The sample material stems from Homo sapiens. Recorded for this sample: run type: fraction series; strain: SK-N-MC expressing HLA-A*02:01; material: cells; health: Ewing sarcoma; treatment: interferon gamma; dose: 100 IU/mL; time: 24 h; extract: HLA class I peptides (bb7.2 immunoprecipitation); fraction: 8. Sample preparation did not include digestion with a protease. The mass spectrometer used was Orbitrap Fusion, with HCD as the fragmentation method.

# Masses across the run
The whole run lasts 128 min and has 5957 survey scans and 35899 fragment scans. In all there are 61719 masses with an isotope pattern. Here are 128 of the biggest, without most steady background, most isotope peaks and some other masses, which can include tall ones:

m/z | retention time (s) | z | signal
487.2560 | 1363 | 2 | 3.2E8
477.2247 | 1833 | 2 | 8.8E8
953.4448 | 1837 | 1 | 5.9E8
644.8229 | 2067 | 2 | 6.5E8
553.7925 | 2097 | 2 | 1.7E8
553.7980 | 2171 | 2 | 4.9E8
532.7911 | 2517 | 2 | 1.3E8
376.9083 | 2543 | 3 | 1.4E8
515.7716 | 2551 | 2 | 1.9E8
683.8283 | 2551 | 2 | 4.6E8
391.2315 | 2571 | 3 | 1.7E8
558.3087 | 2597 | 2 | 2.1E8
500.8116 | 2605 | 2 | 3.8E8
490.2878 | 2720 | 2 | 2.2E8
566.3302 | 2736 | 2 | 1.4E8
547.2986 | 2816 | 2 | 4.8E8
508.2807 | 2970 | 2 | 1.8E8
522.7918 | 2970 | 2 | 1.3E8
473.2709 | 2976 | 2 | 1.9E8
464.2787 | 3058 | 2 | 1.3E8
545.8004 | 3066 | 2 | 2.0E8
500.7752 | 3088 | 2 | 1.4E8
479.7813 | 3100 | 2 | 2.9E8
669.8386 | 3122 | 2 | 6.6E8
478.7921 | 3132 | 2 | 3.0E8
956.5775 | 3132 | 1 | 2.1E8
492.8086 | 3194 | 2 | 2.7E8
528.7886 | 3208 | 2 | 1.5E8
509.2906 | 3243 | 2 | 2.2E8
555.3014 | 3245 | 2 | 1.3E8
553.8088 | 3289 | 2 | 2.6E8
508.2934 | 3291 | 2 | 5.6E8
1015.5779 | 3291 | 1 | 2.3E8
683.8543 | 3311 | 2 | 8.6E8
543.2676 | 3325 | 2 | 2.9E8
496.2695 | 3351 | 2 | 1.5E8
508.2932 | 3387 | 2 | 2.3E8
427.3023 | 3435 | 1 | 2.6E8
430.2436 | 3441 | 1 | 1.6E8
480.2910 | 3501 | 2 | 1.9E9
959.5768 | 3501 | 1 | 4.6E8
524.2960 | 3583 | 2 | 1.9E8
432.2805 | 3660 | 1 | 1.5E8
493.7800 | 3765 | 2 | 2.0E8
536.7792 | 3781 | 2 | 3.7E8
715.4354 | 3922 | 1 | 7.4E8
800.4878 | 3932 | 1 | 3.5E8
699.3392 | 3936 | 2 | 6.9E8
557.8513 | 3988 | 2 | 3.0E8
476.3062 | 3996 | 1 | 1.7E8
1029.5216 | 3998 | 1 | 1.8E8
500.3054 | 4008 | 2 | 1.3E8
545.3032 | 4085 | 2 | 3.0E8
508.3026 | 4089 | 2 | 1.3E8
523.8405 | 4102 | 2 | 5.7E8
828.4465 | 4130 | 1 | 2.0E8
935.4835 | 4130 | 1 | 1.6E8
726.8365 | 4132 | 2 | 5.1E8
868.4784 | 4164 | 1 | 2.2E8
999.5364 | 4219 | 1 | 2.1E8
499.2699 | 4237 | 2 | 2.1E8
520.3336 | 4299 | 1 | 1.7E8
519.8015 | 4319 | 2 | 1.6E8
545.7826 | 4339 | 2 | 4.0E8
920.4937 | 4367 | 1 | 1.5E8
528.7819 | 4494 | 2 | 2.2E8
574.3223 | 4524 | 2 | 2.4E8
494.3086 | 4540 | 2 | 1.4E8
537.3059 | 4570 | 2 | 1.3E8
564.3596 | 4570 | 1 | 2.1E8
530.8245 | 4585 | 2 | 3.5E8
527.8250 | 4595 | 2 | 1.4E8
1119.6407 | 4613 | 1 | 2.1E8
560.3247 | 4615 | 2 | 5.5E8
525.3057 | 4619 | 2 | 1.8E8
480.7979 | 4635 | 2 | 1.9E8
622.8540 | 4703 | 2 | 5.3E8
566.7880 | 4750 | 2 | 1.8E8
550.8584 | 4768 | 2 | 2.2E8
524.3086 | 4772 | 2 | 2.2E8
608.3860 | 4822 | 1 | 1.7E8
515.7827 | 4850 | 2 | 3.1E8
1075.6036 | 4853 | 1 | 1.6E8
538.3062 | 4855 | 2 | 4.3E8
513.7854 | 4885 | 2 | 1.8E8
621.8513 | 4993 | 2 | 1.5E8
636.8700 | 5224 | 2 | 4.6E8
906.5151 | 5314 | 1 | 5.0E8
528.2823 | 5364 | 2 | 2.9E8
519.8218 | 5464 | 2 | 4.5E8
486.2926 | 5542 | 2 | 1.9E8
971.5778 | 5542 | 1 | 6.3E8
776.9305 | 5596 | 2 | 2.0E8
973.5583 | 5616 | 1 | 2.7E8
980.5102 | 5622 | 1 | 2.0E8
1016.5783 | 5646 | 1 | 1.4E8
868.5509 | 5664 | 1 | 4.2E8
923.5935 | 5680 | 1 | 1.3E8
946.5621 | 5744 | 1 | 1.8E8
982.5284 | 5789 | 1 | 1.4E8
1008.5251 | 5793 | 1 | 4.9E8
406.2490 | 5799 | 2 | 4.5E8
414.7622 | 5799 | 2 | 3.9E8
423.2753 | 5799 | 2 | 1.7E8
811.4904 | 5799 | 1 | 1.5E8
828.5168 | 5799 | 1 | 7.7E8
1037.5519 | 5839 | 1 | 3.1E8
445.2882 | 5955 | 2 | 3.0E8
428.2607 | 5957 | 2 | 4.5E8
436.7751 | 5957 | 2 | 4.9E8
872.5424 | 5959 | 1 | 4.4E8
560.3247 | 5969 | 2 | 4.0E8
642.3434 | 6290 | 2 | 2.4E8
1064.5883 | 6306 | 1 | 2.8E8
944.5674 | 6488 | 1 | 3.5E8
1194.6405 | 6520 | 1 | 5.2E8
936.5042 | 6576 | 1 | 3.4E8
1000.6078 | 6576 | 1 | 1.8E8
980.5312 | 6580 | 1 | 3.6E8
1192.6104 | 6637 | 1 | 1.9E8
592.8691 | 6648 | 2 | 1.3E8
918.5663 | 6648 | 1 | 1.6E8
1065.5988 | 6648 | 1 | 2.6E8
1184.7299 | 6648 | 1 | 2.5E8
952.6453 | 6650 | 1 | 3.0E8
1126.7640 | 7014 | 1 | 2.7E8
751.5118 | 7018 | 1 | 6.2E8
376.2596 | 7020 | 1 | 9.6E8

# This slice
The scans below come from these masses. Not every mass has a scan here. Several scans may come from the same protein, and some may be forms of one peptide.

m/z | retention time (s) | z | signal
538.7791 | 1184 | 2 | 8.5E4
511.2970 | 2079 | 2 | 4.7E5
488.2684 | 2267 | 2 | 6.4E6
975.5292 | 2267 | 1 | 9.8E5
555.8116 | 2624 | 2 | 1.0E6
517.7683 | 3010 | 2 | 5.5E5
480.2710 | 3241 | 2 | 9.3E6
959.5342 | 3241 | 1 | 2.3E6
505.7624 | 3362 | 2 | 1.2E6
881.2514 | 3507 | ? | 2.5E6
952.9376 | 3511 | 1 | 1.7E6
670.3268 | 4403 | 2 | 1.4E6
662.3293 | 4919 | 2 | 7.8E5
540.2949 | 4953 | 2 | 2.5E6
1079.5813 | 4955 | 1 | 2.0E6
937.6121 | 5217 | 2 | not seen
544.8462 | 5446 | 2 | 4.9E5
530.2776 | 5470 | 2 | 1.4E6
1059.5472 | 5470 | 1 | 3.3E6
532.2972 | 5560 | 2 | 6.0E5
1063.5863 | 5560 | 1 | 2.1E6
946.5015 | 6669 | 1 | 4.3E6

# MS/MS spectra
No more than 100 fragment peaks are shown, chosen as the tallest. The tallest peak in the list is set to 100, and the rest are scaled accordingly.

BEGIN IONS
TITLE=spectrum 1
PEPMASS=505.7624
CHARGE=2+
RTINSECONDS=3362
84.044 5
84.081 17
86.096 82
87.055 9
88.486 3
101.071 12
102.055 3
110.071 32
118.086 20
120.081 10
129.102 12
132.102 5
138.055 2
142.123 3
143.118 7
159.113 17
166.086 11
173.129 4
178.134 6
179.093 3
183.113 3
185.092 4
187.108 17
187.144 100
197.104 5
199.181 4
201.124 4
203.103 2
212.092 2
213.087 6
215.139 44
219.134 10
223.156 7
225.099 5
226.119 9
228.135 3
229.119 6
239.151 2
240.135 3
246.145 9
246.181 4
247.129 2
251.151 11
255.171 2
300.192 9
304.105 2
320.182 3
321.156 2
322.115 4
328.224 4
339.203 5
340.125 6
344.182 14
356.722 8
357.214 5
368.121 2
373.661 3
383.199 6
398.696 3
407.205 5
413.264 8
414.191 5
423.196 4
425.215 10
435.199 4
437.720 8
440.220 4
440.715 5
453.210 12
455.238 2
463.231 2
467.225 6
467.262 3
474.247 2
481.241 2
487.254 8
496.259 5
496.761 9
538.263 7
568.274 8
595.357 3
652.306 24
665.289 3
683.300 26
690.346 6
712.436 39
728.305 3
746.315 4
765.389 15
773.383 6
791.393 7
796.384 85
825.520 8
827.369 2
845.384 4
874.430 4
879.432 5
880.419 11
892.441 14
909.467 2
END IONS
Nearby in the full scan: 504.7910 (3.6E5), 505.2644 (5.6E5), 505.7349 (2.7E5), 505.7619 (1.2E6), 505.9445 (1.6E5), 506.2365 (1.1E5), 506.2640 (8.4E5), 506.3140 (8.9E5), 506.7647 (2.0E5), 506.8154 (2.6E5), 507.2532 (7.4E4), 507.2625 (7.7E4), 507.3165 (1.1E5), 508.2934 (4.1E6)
Sequence: TLIDSHPDI
How sure: secure, 99%
Annotation:
- 86.096: L/I immonium
- 110.071: H immonium
- 132.102: y1
- 185.092: internal PD-28
- 187.144: a2
- 197.104: internal SH-28
- 213.087: internal PD
- 215.139: b2
- 225.099: internal SH
- 229.119: y2-18
- 247.129: y2
- 322.115: internal DSH-18
- 328.224: b3
- 340.125: internal DSH
- 344.182: y3
- 398.696: y7(2+)
- 453.210: internal IDSH
- 455.238: y8(2+)
- 463.231: y4-18
- 481.241: y4
- 496.761: prec-18(2+)
- 568.274: y5
- 665.289: y6-18
- 683.300: y6
- 796.384: y7
- 909.467: y8

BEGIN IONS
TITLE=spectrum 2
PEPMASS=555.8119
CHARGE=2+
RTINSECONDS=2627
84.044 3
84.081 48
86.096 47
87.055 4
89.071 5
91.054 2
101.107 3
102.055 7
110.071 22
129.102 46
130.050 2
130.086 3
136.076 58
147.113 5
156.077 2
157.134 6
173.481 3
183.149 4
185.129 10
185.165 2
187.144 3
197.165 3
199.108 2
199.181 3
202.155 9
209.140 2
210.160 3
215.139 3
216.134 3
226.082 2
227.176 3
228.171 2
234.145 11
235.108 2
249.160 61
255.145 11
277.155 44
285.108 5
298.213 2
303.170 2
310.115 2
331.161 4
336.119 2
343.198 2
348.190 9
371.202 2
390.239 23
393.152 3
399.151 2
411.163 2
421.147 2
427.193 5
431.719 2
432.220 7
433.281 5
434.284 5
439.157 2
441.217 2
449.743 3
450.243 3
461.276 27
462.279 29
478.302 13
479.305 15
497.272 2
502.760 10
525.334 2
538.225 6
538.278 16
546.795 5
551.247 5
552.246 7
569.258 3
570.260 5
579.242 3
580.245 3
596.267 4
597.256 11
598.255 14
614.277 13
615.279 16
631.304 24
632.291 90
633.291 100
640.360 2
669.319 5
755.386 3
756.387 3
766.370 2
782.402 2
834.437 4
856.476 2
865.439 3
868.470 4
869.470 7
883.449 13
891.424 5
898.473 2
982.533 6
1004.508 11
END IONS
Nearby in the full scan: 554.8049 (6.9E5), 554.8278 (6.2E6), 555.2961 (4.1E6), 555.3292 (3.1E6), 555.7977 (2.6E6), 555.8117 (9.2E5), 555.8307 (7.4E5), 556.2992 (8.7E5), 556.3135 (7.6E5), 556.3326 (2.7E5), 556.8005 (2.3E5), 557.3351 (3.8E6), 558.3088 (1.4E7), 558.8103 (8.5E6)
Sequence: KVTLLEGDHV
How sure: probable, 90%
Annotation:
- 84.044: E-18 immonium
- 84.081: K-17 immonium
- 86.096: L/I immonium
- 101.107: a1
- 102.055: E immonium
- 110.071: H immonium
- 210.160: b2-18
- 228.171: b2
- 255.145: y2
- 427.193: y4
- 497.272: b9(2+)
- 538.225: y5-18
- 669.319: y6
- 782.402: y7
- 856.476: b8
- 865.439: y8-18
- 883.449: y8

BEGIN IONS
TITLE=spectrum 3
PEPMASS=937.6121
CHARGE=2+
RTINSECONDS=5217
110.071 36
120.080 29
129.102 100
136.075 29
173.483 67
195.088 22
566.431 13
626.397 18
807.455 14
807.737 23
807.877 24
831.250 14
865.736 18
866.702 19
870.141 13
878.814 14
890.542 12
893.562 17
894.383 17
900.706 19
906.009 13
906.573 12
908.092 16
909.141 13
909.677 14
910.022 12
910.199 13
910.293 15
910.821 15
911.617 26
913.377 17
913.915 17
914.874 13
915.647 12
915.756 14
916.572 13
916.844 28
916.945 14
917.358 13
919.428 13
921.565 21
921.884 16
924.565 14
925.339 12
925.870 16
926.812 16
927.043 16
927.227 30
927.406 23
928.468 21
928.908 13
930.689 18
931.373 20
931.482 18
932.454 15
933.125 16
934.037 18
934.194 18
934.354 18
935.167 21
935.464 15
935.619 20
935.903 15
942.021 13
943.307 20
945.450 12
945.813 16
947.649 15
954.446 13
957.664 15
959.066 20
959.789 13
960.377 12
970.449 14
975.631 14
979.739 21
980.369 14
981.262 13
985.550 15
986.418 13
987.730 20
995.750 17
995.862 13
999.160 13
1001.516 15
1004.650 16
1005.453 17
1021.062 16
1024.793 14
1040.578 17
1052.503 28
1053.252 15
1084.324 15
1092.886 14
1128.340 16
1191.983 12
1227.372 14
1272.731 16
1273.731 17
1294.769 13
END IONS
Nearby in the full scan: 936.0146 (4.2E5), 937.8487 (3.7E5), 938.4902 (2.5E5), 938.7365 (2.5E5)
Sequence: none found

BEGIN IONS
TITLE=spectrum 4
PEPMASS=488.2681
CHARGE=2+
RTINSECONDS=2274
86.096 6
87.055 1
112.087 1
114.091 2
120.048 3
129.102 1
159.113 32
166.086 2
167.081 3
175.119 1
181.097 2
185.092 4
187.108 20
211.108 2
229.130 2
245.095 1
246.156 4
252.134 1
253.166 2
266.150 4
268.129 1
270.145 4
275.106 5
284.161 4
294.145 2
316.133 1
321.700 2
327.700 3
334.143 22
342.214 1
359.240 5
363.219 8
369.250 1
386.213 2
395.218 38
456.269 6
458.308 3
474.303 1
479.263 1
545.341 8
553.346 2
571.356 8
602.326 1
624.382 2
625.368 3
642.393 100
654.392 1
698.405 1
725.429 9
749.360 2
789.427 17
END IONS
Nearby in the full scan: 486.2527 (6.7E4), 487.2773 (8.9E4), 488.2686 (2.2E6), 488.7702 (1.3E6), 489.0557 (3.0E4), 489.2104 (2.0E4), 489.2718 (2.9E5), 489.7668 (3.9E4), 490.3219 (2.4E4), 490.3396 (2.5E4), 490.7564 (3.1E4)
Sequence: SVM(ox)PSVIRA
How sure: secure, 99%
Annotation:
- 86.096: L/I immonium
- 112.087: R-17 immonium
- 159.113: a2
- 167.081: internal PS-18
- 185.092: internal PS
- 187.108: b2
- 229.130: y2-17
- 245.095: internal M(ox)P
- 246.156: y2
- 266.150: internal PSV-18
- 270.145: b3-64
- 284.161: internal PSV
- 316.133: b3-18
- 321.700: y6(2+)
- 334.143: b3
- 342.214: y3-17
- 359.240: y3
- 363.219: y7-64(2+)
- 386.213: y7-18(2+)
- 395.218: y7(2+)
- 456.269: prec-64(2+)
- 458.308: y4
- 479.263: prec-18(2+)
- 545.341: y5
- 553.346: internal PSVIR
- 624.382: y6-18
- 625.368: y6-17
- 642.393: y6
- 725.429: y7-64
- 789.427: y7

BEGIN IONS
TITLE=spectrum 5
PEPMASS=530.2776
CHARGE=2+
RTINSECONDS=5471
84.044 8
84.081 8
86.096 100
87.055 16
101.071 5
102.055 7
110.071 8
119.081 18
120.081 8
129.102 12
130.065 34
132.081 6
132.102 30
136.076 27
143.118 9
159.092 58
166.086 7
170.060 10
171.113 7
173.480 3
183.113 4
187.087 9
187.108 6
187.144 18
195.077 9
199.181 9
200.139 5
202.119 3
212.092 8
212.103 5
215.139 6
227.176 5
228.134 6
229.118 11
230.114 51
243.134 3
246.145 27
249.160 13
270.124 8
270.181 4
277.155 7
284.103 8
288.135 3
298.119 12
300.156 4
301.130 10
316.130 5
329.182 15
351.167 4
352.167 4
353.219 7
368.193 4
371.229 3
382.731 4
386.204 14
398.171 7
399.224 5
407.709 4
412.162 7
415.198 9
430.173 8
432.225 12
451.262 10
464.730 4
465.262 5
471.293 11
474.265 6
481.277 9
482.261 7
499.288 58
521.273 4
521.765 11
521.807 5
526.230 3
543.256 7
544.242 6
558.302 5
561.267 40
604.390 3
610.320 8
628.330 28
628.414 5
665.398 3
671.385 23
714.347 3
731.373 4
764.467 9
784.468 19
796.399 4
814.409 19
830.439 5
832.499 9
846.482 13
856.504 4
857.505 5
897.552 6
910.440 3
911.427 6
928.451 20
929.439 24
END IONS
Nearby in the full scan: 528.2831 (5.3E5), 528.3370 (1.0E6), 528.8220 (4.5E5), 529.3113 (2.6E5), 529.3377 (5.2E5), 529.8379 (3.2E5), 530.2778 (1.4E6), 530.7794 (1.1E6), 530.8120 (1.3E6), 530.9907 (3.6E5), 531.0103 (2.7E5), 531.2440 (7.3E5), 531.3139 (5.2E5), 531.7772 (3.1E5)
Sequence: TQVGIEWNL
How sure: secure, 99%
Annotation:
- 84.044: E-18 immonium
- 86.096: L/I immonium
- 87.055: N immonium
- 101.071: Q immonium
- 102.055: E immonium
- 132.102: y1
- 143.118: internal GI-28
- 159.092: W immonium
- 171.113: internal GI
- 202.119: a2
- 212.103: b2-18
- 215.139: internal IE-28
- 228.134: y2-18
- 229.118: y2-17
- 230.114: b2
- 243.134: internal IE
- 246.145: y2
- 270.181: internal VGI
- 288.135: internal EW-28
- 298.119: internal EW-18
- 300.156: internal GIE
- 301.130: internal WN
- 316.130: internal EW
- 329.182: b3
- 368.193: b4-18
- 386.204: b4
- 399.224: internal VGIE
- 412.162: internal EWN-18
- 415.198: y3-17
- 430.173: internal EWN
- 432.225: y3
- 471.293: a5
- 481.277: b5-18
- 482.261: b5-17
- 499.288: b5
- 521.273: prec-18(2+)
- 521.765: prec-17(2+)
- 543.256: y4-18
- 544.242: y4-17
- 561.267: y4
- 610.320: b6-18
- 628.330: b6
- 714.347: y6-17
- 731.373: y6
- 796.399: b7-18
- 814.409: b7
- 830.439: y7
- 910.440: b8-18
- 911.427: b8-17
- 928.451: b8

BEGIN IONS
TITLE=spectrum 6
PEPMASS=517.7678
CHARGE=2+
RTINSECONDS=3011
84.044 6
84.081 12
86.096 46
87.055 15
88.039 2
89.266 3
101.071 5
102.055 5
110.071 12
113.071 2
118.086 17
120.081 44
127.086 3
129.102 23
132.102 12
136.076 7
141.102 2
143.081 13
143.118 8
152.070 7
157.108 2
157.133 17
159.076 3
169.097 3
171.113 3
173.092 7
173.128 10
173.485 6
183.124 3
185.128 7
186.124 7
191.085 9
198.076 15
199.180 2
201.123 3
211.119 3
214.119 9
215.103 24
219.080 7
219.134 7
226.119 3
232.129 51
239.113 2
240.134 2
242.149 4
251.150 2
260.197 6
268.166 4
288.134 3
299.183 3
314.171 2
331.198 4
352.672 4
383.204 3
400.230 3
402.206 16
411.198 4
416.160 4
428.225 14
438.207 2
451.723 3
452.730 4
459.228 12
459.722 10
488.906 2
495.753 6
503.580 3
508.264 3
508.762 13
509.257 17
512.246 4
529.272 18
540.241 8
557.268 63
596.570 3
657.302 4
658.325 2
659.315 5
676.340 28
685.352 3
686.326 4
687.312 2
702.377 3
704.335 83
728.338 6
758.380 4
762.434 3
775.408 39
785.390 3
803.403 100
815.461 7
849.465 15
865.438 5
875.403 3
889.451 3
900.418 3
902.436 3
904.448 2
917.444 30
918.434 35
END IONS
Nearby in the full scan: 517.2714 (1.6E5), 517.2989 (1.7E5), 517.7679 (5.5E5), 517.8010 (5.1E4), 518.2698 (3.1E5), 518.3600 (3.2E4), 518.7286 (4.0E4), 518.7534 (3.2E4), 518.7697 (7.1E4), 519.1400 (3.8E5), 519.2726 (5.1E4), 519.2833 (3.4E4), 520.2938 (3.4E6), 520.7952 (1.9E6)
Sequence: RAAEEFVNV
How sure: secure, 99%
Annotation:
- 84.044: E-18 immonium
- 87.055: N immonium
- 102.055: E immonium
- 118.086: y1
- 120.081: F immonium
- 143.081: internal AA
- 211.119: b2-17
- 214.119: y2-18
- 215.103: y2-17
- 232.129: y2
- 299.183: b3
- 314.171: y3-17
- 331.198: y3
- 352.672: b6(2+)
- 400.230: a4
- 402.206: b7(2+)
- 411.198: b4-17
- 428.225: b4
- 459.228: b8(2+)
- 508.762: prec-18(2+)
- 509.257: prec-17(2+)
- 529.272: a5
- 540.241: b5-17
- 557.268: b5
- 676.340: a6
- 686.326: b6-18
- 687.312: b6-17
- 704.335: b6
- 775.408: a7
- 785.390: b7-18
- 803.403: b7
- 889.451: a8
- 900.418: b8-17
- 917.444: b8

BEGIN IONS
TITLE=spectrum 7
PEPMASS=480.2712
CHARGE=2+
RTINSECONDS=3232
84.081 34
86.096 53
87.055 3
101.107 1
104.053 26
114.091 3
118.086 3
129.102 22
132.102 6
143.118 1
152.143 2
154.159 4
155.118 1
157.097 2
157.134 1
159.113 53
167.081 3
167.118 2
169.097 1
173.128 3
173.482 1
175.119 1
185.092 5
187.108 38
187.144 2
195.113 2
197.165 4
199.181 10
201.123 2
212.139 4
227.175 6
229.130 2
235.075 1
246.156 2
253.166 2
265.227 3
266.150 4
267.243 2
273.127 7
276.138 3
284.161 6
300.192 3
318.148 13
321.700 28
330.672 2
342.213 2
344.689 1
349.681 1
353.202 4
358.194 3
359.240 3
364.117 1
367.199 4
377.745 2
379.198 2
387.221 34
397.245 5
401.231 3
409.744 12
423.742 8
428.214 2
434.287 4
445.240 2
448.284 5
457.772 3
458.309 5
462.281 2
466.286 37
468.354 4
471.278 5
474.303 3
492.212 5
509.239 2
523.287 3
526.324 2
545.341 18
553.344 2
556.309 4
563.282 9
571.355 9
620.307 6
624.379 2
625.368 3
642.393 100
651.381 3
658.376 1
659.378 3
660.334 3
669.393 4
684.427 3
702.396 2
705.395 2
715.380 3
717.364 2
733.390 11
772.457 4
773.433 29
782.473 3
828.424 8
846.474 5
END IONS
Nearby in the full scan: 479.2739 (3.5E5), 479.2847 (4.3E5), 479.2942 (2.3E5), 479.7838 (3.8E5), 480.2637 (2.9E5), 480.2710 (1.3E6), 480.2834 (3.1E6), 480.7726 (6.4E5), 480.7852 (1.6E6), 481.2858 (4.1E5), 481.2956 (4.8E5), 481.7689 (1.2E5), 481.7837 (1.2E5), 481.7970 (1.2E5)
Relative to scan 4, this peptide measures about 15.99 Da lighter. Recurring here: scan 4's b2, y2, y3, y4, y5, y6 and y6(2+). Moved by the same mass, divided by the ion's charge: scan 4's b3 to 318.148, y7 to 773.433, y7(2+) to 387.221.
Sequence: SVMPSVIRA
How sure: secure, 99%
Annotation:
- 86.096: L/I immonium
- 104.053: M immonium
- 157.097: internal PS-28
- 159.113: a2
- 167.081: internal PS-18
- 169.097: b2-18
- 185.092: internal PS
- 187.108: b2
- 229.130: y2-17
- 246.156: y2
- 266.150: internal PSV-18
- 284.161: internal PSV
- 318.148: b3
- 321.700: y6(2+)
- 342.213: y3-17
- 359.240: y3
- 387.221: y7(2+)
- 458.309: y4
- 545.341: y5
- 553.344: internal PSVIR
- 624.379: y6-18
- 625.368: y6-17
- 642.393: y6
- 773.433: y7
Likely also present: KTFDAPPAL, charge 2, m/z 480.26; its peaks: y1 132.102, y3 300.192, y4 397.245, b5 563.282, b6 660.334, b8 828.424

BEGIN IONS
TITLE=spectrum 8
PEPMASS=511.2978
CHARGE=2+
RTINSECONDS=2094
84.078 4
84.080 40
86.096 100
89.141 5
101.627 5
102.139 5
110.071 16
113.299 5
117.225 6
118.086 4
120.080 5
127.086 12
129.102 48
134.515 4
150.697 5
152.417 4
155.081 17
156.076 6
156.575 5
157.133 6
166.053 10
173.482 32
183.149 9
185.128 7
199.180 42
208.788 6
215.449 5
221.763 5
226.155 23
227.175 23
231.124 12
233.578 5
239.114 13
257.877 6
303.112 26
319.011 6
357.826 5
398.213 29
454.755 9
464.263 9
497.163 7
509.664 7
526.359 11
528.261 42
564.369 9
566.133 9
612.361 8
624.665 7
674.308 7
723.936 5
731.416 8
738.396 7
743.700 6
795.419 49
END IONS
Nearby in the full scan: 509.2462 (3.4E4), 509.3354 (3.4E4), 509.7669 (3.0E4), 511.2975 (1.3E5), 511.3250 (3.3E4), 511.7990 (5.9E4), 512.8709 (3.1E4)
Sequence: ILGPLPKHM(ox)
How sure: probable, 95%
Annotation:
- 84.080: K-17 immonium
- 86.096: L/I immonium
- 110.071: H immonium
- 127.086: internal GP-28
- 155.081: internal GP
- 166.053: y1
- 199.180: a2
- 226.155: internal PK
- 227.175: b2
- 239.114: y2-64
- 303.112: y2
- 398.213: y7(2+)
- 454.755: y8(2+)
- 464.263: y4-64
- 528.261: y4
- 731.416: y7-64
- 738.396: y6
- 795.419: y7

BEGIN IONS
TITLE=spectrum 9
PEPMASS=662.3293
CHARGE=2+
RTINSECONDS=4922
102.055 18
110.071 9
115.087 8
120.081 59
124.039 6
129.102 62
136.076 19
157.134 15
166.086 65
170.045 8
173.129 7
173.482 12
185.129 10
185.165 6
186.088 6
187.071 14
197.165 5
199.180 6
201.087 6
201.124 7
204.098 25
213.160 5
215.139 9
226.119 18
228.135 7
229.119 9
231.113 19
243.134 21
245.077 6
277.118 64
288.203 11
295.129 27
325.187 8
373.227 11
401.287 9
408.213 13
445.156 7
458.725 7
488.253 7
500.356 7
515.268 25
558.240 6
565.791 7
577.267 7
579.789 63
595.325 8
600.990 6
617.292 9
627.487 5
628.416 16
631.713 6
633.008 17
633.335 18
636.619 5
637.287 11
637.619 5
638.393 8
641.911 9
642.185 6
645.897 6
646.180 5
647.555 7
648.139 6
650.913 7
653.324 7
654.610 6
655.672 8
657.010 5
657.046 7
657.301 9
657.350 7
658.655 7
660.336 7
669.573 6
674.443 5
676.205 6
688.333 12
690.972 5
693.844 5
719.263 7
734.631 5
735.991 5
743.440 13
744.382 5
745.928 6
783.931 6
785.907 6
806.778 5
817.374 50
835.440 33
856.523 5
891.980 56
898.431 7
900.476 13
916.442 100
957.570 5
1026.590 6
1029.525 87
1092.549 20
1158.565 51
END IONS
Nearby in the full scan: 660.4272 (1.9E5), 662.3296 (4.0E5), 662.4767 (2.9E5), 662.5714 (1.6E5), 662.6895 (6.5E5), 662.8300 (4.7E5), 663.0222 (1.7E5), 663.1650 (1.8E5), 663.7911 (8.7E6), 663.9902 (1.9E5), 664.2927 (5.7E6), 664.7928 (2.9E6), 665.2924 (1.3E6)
Sequence: KMIDEAEVLEF
How sure: secure, 99%
Annotation:
- 102.055: E immonium
- 120.081: F immonium
- 166.086: y1
- 185.165: internal VL-28
- 201.087: internal EA
- 201.124: internal ID-28
- 213.160: internal VL
- 215.139: internal LE-28
- 229.119: internal ID
- 243.134: internal LE
- 245.077: internal DE
- 277.118: y2-18
- 295.129: y2
- 373.227: b3
- 408.213: y3
- 445.156: internal DEAE
- 458.725: b8(2+)
- 488.253: b4
- 515.268: b9(2+)
- 579.789: b10(2+)
- 617.292: b5
- 653.324: prec-18(2+)
- 660.336: a6
- 688.333: b6
- 817.374: b7
- 898.431: b8-18
- 916.442: b8
- 1029.525: b9
- 1158.565: b10

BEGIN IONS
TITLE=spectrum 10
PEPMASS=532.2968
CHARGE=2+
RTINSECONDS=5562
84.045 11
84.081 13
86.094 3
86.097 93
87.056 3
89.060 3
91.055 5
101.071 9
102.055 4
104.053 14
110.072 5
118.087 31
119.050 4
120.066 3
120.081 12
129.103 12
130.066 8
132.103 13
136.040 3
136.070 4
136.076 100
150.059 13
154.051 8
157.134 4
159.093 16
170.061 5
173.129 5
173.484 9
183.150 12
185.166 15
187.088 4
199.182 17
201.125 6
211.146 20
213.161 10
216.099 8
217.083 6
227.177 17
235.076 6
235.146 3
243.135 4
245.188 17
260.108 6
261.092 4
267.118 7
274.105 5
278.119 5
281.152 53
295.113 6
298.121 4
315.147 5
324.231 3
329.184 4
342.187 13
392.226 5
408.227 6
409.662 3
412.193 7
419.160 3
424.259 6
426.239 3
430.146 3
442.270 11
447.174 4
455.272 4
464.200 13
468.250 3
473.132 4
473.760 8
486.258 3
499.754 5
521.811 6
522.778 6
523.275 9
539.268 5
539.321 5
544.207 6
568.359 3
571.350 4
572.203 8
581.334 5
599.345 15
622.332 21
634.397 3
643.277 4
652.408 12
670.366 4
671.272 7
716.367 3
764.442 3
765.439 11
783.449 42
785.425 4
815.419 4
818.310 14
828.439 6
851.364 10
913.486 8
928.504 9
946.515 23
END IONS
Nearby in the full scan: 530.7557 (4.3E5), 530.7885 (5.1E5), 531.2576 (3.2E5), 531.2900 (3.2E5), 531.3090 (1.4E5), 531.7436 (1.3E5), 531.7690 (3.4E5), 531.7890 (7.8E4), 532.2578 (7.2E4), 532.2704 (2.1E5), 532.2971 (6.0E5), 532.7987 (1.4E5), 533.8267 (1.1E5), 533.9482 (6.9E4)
Sequence: ILSQPLMYV
How sure: secure, 99%
Annotation:
- 84.045: Q-17 immonium
- 86.097: L/I immonium
- 101.071: Q immonium
- 104.053: M immonium
- 118.087: y1
- 136.076: Y immonium
- 173.129: internal LS-28
- 183.150: internal PL-28
- 199.182: a2
- 201.125: internal LS
- 211.146: internal PL
- 216.099: internal SQ
- 227.177: b2
- 267.118: internal MY-28
- 281.152: y2
- 295.113: internal MY
- 329.184: internal LSQ
- 342.187: internal PLM
- 412.193: y3
- 424.259: b4-18
- 426.239: internal LSQP
- 442.270: b4
- 539.321: b5
- 622.332: y5
- 634.397: b6-18
- 652.408: b6
- 765.439: b7-18
- 783.449: b7
- 928.504: b8-18
- 946.515: b8

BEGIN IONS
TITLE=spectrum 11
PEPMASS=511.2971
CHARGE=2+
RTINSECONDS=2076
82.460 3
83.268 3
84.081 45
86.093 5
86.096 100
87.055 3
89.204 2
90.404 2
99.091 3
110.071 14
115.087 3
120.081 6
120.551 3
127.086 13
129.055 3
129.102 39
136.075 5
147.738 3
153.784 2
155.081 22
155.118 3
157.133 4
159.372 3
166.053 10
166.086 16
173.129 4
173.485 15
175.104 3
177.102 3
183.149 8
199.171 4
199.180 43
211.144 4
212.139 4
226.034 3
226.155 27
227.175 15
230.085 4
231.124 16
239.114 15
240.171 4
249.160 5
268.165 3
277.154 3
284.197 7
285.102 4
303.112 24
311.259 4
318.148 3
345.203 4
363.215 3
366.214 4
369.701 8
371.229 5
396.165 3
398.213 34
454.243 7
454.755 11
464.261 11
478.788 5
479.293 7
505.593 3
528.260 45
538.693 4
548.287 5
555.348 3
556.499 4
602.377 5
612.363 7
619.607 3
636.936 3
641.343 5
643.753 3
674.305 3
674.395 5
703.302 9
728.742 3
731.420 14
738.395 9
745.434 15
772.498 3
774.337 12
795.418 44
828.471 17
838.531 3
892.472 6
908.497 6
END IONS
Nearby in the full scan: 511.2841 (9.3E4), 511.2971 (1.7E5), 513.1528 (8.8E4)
Same precursor as scan 8 and at about the same time. Shared peaks include that scan's b2, y1, y2, y4, y6, y7, y7(2+) and y8(2+).
Sequence: ILGPLPKHM(ox)
How sure: secure, 99%
Annotation:
- 84.081: K-17 immonium
- 86.096: L/I immonium
- 110.071: H immonium
- 127.086: internal GP-28
- 155.081: internal GP
- 166.053: y1
- 183.149: internal PL-28
- 199.180: a2
- 211.144: internal PL
- 226.155: internal PK
- 227.175: b2
- 239.114: y2-64
- 268.165: internal LGP
- 284.197: b3
- 285.102: y2-18
- 303.112: y2
- 363.215: internal PKH
- 366.214: y7-64(2+)
- 369.701: y6(2+)
- 398.213: y7(2+)
- 454.755: y8(2+)
- 464.261: y4-64
- 528.260: y4
- 641.343: y5
- 674.395: y6-64
- 731.420: y7-64
- 738.395: y6
- 795.418: y7
- 838.531: b8-18
- 908.497: y8

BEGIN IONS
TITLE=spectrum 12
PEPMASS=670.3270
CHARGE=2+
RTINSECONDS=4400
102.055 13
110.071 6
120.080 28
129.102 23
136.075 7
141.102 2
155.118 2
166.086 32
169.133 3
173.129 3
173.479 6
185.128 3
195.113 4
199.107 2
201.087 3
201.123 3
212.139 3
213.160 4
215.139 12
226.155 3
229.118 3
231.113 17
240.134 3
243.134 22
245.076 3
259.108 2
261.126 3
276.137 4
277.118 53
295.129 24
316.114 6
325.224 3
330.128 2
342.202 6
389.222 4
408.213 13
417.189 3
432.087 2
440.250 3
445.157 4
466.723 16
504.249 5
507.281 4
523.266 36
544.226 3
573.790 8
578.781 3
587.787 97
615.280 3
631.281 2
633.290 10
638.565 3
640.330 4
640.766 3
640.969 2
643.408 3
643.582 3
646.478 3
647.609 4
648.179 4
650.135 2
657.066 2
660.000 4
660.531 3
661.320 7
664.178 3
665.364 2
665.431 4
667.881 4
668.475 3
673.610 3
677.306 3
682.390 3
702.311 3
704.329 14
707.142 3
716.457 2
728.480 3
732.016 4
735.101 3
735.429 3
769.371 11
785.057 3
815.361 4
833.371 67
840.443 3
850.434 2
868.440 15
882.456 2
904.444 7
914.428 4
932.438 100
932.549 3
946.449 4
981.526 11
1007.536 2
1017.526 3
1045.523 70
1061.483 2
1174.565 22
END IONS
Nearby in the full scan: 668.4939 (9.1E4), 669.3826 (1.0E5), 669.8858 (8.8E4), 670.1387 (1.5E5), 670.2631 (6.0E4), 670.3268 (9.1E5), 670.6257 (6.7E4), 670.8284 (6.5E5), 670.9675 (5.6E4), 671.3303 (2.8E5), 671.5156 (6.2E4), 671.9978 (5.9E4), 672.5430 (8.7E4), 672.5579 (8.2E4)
Relative to scan 9, the neutral mass is about 16.00 Da heavier. The peaks in common include that scan's y1, y2 and y3. Moved by the same mass: that scan's b3 to 389.222, b4 to 504.249, b5 to 633.290, b6 to 704.329, b7 to 833.371.
Sequence: KM(ox)IDEAEVLEF
How sure: secure, 99%
Annotation:
- 102.055: E immonium
- 120.080: F immonium
- 166.086: y1
- 201.087: internal EA
- 201.123: internal ID-28
- 212.139: b2-64
- 213.160: internal VL
- 215.139: internal LE-28
- 229.118: internal ID
- 243.134: internal LE
- 245.076: internal DE
- 259.108: b2-17
- 261.126: internal M(ox)I
- 276.137: b2
- 277.118: y2-18
- 295.129: y2
- 316.114: internal DEA
- 325.224: b3-64
- 330.128: internal EAE
- 342.202: internal EVL
- 389.222: b3
- 408.213: y3
- 417.189: b7(2+)
- 440.250: b4-64
- 445.157: internal DEAE
- 466.723: b8(2+)
- 504.249: b4
- 507.281: y4
- 523.266: b9(2+)
- 578.781: b10-18(2+)
- 587.787: b10(2+)
- 615.280: b5-18
- 633.290: b5
- 640.330: b6-64
- 661.320: prec-18(2+)
- 704.329: b6
- 769.371: b7-64
- 815.361: b7-18
- 833.371: b7
- 868.440: b8-64
- 904.444: a8
- 914.428: b8-18
- 932.438: b8
- 981.526: b9-64
- 1017.526: a9
- 1045.523: b9
- 1174.565: b10

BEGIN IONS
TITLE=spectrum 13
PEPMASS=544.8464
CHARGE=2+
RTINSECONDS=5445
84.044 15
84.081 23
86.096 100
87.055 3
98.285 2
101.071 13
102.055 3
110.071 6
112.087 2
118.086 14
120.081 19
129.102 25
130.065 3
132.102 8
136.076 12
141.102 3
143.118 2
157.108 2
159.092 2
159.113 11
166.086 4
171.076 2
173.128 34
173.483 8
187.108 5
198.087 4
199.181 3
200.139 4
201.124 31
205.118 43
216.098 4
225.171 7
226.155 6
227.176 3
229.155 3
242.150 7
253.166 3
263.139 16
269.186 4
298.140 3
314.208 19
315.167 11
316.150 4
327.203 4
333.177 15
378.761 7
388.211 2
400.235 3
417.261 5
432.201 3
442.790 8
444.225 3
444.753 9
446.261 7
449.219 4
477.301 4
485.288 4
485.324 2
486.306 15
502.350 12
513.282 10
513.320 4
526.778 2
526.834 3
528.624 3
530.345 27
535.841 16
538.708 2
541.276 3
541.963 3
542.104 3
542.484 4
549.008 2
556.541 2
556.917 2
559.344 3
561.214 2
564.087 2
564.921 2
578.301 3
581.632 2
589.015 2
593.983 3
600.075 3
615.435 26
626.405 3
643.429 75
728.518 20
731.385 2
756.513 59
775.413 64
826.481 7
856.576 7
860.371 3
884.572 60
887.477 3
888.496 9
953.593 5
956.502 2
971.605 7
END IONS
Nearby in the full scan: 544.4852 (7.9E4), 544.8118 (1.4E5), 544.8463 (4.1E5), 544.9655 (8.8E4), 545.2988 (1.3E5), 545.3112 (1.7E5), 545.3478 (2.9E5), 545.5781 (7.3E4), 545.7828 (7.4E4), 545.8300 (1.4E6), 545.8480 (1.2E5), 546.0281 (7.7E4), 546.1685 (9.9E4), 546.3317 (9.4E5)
Sequence: RIFLLIQSV
How sure: secure, 99%
Annotation:
- 84.044: Q-17 immonium
- 86.096: L/I immonium
- 101.071: Q immonium
- 112.087: R-17 immonium
- 118.086: y1
- 120.081: F immonium
- 187.108: y2-18
- 198.087: internal QS-18
- 199.181: internal LL-28
- 205.118: y2
- 216.098: internal QS
- 227.176: internal LL
- 242.150: internal IQ
- 253.166: b2-17
- 315.167: y3-18
- 316.150: y3-17
- 333.177: y3
- 378.761: b6(2+)
- 400.235: b3-17
- 417.261: b3
- 442.790: b7(2+)
- 446.261: y4
- 477.301: b8-18(2+)
- 486.306: b8(2+)
- 502.350: a4
- 513.320: b4-17
- 530.345: b4
- 535.841: prec-18(2+)
- 559.344: y5
- 615.435: a5
- 626.405: b5-17
- 643.429: b5
- 728.518: a6
- 756.513: b6
- 856.576: a7
- 884.572: b7
- 953.593: b8-18
- 971.605: b8

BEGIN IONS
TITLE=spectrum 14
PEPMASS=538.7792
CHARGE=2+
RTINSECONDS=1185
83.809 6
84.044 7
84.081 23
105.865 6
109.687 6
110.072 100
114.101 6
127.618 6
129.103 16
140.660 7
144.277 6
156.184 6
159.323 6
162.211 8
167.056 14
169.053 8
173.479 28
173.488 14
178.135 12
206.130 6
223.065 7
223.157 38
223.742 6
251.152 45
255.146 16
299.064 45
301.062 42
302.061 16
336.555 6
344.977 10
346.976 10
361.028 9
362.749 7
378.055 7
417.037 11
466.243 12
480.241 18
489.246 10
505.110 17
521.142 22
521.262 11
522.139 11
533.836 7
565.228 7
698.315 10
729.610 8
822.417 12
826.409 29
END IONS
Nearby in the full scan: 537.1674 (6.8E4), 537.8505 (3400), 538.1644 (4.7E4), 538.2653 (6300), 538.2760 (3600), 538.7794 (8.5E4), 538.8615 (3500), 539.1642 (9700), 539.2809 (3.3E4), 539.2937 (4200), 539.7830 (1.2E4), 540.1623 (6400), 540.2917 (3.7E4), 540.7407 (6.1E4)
Sequence: HLKEGEQHV
How sure: favoured, 80%
Annotation:
- 84.044: E-18 immonium
- 84.081: K-17 immonium
- 110.072: H immonium
- 223.157: a2
- 251.152: b2
- 255.146: y2
- 480.241: b8(2+)
- 698.315: y6
- 822.417: b7
- 826.409: y7

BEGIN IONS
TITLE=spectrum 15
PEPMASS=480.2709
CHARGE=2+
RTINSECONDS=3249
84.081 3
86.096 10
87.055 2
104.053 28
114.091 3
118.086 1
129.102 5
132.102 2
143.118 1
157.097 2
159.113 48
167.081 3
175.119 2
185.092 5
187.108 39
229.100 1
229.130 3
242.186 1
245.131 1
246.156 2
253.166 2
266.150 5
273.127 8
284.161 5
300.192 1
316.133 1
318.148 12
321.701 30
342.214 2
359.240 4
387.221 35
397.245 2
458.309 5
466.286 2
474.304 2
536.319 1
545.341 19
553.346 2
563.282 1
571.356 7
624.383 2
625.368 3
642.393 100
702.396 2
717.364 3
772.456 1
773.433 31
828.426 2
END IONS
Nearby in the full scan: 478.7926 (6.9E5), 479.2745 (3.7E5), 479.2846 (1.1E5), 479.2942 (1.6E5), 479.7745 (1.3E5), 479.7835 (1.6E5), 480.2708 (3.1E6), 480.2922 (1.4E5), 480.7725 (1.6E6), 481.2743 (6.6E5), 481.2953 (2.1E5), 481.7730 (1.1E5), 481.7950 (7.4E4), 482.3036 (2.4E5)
The same precursor as scan 7 and at about the same time. Recurring here: that scan's y2, y3, y4, y5, y6, y6(2+), y7 and y7(2+).
Sequence: SVMPSVIRA
How sure: secure, 99%
Annotation:
- 86.096: L/I immonium
- 104.053: M immonium
- 157.097: internal PS-28
- 159.113: a2
- 167.081: internal PS-18
- 185.092: internal PS
- 187.108: b2
- 229.100: internal MP
- 229.130: y2-17
- 246.156: y2
- 266.150: internal PSV-18
- 284.161: internal PSV
- 300.192: internal SVI
- 316.133: internal MPS
- 318.148: b3
- 321.701: y6(2+)
- 342.214: y3-17
- 359.240: y3
- 387.221: y7(2+)
- 397.245: internal PSVI
- 458.309: y4
- 545.341: y5
- 553.346: internal PSVIR
- 624.383: y6-18
- 625.368: y6-17
- 642.393: y6
- 773.433: y7

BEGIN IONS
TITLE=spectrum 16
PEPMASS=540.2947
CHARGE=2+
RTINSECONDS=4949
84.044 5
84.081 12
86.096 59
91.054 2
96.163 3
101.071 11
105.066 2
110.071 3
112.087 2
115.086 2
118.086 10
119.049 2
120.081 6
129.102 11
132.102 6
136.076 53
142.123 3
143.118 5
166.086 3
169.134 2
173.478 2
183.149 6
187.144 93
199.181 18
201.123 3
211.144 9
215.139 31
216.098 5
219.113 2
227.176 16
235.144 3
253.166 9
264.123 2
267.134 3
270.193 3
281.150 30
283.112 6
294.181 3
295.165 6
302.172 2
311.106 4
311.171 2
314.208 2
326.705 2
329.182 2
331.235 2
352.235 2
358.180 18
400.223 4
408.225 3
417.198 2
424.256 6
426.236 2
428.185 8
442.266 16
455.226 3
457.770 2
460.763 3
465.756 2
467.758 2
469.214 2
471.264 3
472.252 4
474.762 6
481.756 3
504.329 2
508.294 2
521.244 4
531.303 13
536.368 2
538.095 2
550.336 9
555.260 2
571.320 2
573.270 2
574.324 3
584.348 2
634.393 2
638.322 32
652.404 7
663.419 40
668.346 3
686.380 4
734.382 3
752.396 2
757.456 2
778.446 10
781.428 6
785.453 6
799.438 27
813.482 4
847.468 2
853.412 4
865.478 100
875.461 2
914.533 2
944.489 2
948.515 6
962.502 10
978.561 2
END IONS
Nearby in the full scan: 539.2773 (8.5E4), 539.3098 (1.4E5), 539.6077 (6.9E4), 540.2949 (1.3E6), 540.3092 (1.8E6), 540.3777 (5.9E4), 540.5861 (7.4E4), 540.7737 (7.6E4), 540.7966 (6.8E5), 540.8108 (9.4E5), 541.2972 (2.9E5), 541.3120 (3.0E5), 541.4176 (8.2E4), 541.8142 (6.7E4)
Against scan 10, this peptide measures about 16.00 Da heavier. The peaks in common include that scan's b2, b4, b6, y1 and y2. Shifted by that mass: scan 10's b7 to 799.438, b8 to 962.502, y3 to 428.185, y5 to 638.322.
Sequence: ILSQPLM(ox)YV
How sure: secure, 99%
Annotation:
- 84.044: Q-17 immonium
- 86.096: L/I immonium
- 101.071: Q immonium
- 118.086: y1
- 136.076: Y immonium
- 199.181: a2
- 227.176: b2
- 281.150: y2
- 311.171: internal LSQ-18
- 314.208: b3
- 329.182: internal LSQ
- 358.180: internal PLM(ox)
- 424.256: b4-18
- 426.236: internal LSQP
- 428.185: y3
- 442.266: b4
- 508.294: prec-64(2+)
- 521.244: internal PLM(ox)Y
- 574.324: y5-64
- 634.393: b6-18
- 638.322: y5
- 652.404: b6
- 781.428: b7-18
- 799.438: b7
- 853.412: y7
- 944.489: b8-18
- 962.502: b8
Likely also present: TLSDLRVYL, charge 2, m/z 540.31; its peaks: y1 132.102, b2 215.139, y2 295.165, b3 302.172, b4 417.198, y4 550.336, y5 663.419, b6 686.380, y6 778.446, b7 785.453, y7 865.478, b8 948.515, y8 978.561

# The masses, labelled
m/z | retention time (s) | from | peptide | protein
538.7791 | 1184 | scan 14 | HLKEGEQHV (uncertain) | ARAP1, if the peptide is right
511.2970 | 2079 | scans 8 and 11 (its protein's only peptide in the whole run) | ILGPLPKHM(ox) | CLK1 (rests on one peptide)
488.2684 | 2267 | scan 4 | SVM(ox)PSVIRA | NCAPD3
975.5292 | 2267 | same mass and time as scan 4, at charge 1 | SVM(ox)PSVIRA | NCAPD3
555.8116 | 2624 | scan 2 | KVTLLEGDHV | CSDE1
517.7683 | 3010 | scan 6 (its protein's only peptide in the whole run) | RAAEEFVNV | NXT1 (rests on one peptide)
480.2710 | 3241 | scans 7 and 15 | SVMPSVIRA | NCAPD3
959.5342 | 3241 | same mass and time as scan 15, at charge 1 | SVMPSVIRA | NCAPD3
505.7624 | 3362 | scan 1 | TLIDSHPDI | NCAPD3
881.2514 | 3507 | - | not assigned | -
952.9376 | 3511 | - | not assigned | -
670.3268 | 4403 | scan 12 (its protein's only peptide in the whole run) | KM(ox)IDEAEVLEF | RIMKLB (rests on one peptide)
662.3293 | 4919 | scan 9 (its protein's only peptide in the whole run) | KMIDEAEVLEF | RIMKLB (rests on one peptide)
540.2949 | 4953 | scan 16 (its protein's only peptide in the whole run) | ILSQPLM(ox)YV | MTCH2 (rests on one peptide)
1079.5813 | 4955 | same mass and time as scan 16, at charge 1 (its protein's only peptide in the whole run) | ILSQPLM(ox)YV | MTCH2 (rests on one peptide)
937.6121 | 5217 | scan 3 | not assigned | -
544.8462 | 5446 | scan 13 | RIFLLIQSV | NCAPD3
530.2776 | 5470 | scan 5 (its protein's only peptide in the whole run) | TQVGIEWNL | COX7B (rests on one peptide)
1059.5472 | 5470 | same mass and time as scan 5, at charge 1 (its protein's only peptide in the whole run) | TQVGIEWNL | COX7B (rests on one peptide)
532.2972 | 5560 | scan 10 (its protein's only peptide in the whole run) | ILSQPLMYV | MTCH2 (rests on one peptide)
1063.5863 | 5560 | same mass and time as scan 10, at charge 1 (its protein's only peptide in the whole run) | ILSQPLMYV | MTCH2 (rests on one peptide)
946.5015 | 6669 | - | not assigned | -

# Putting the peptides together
- Scans 1, 4, 7, 13 and 15: 3 peptides of Condensin-2 complex subunit D3 (NCAPD3, P42695). These scans cover residues 874-882, 913-921 and 1024-1032 of its 1498 residues.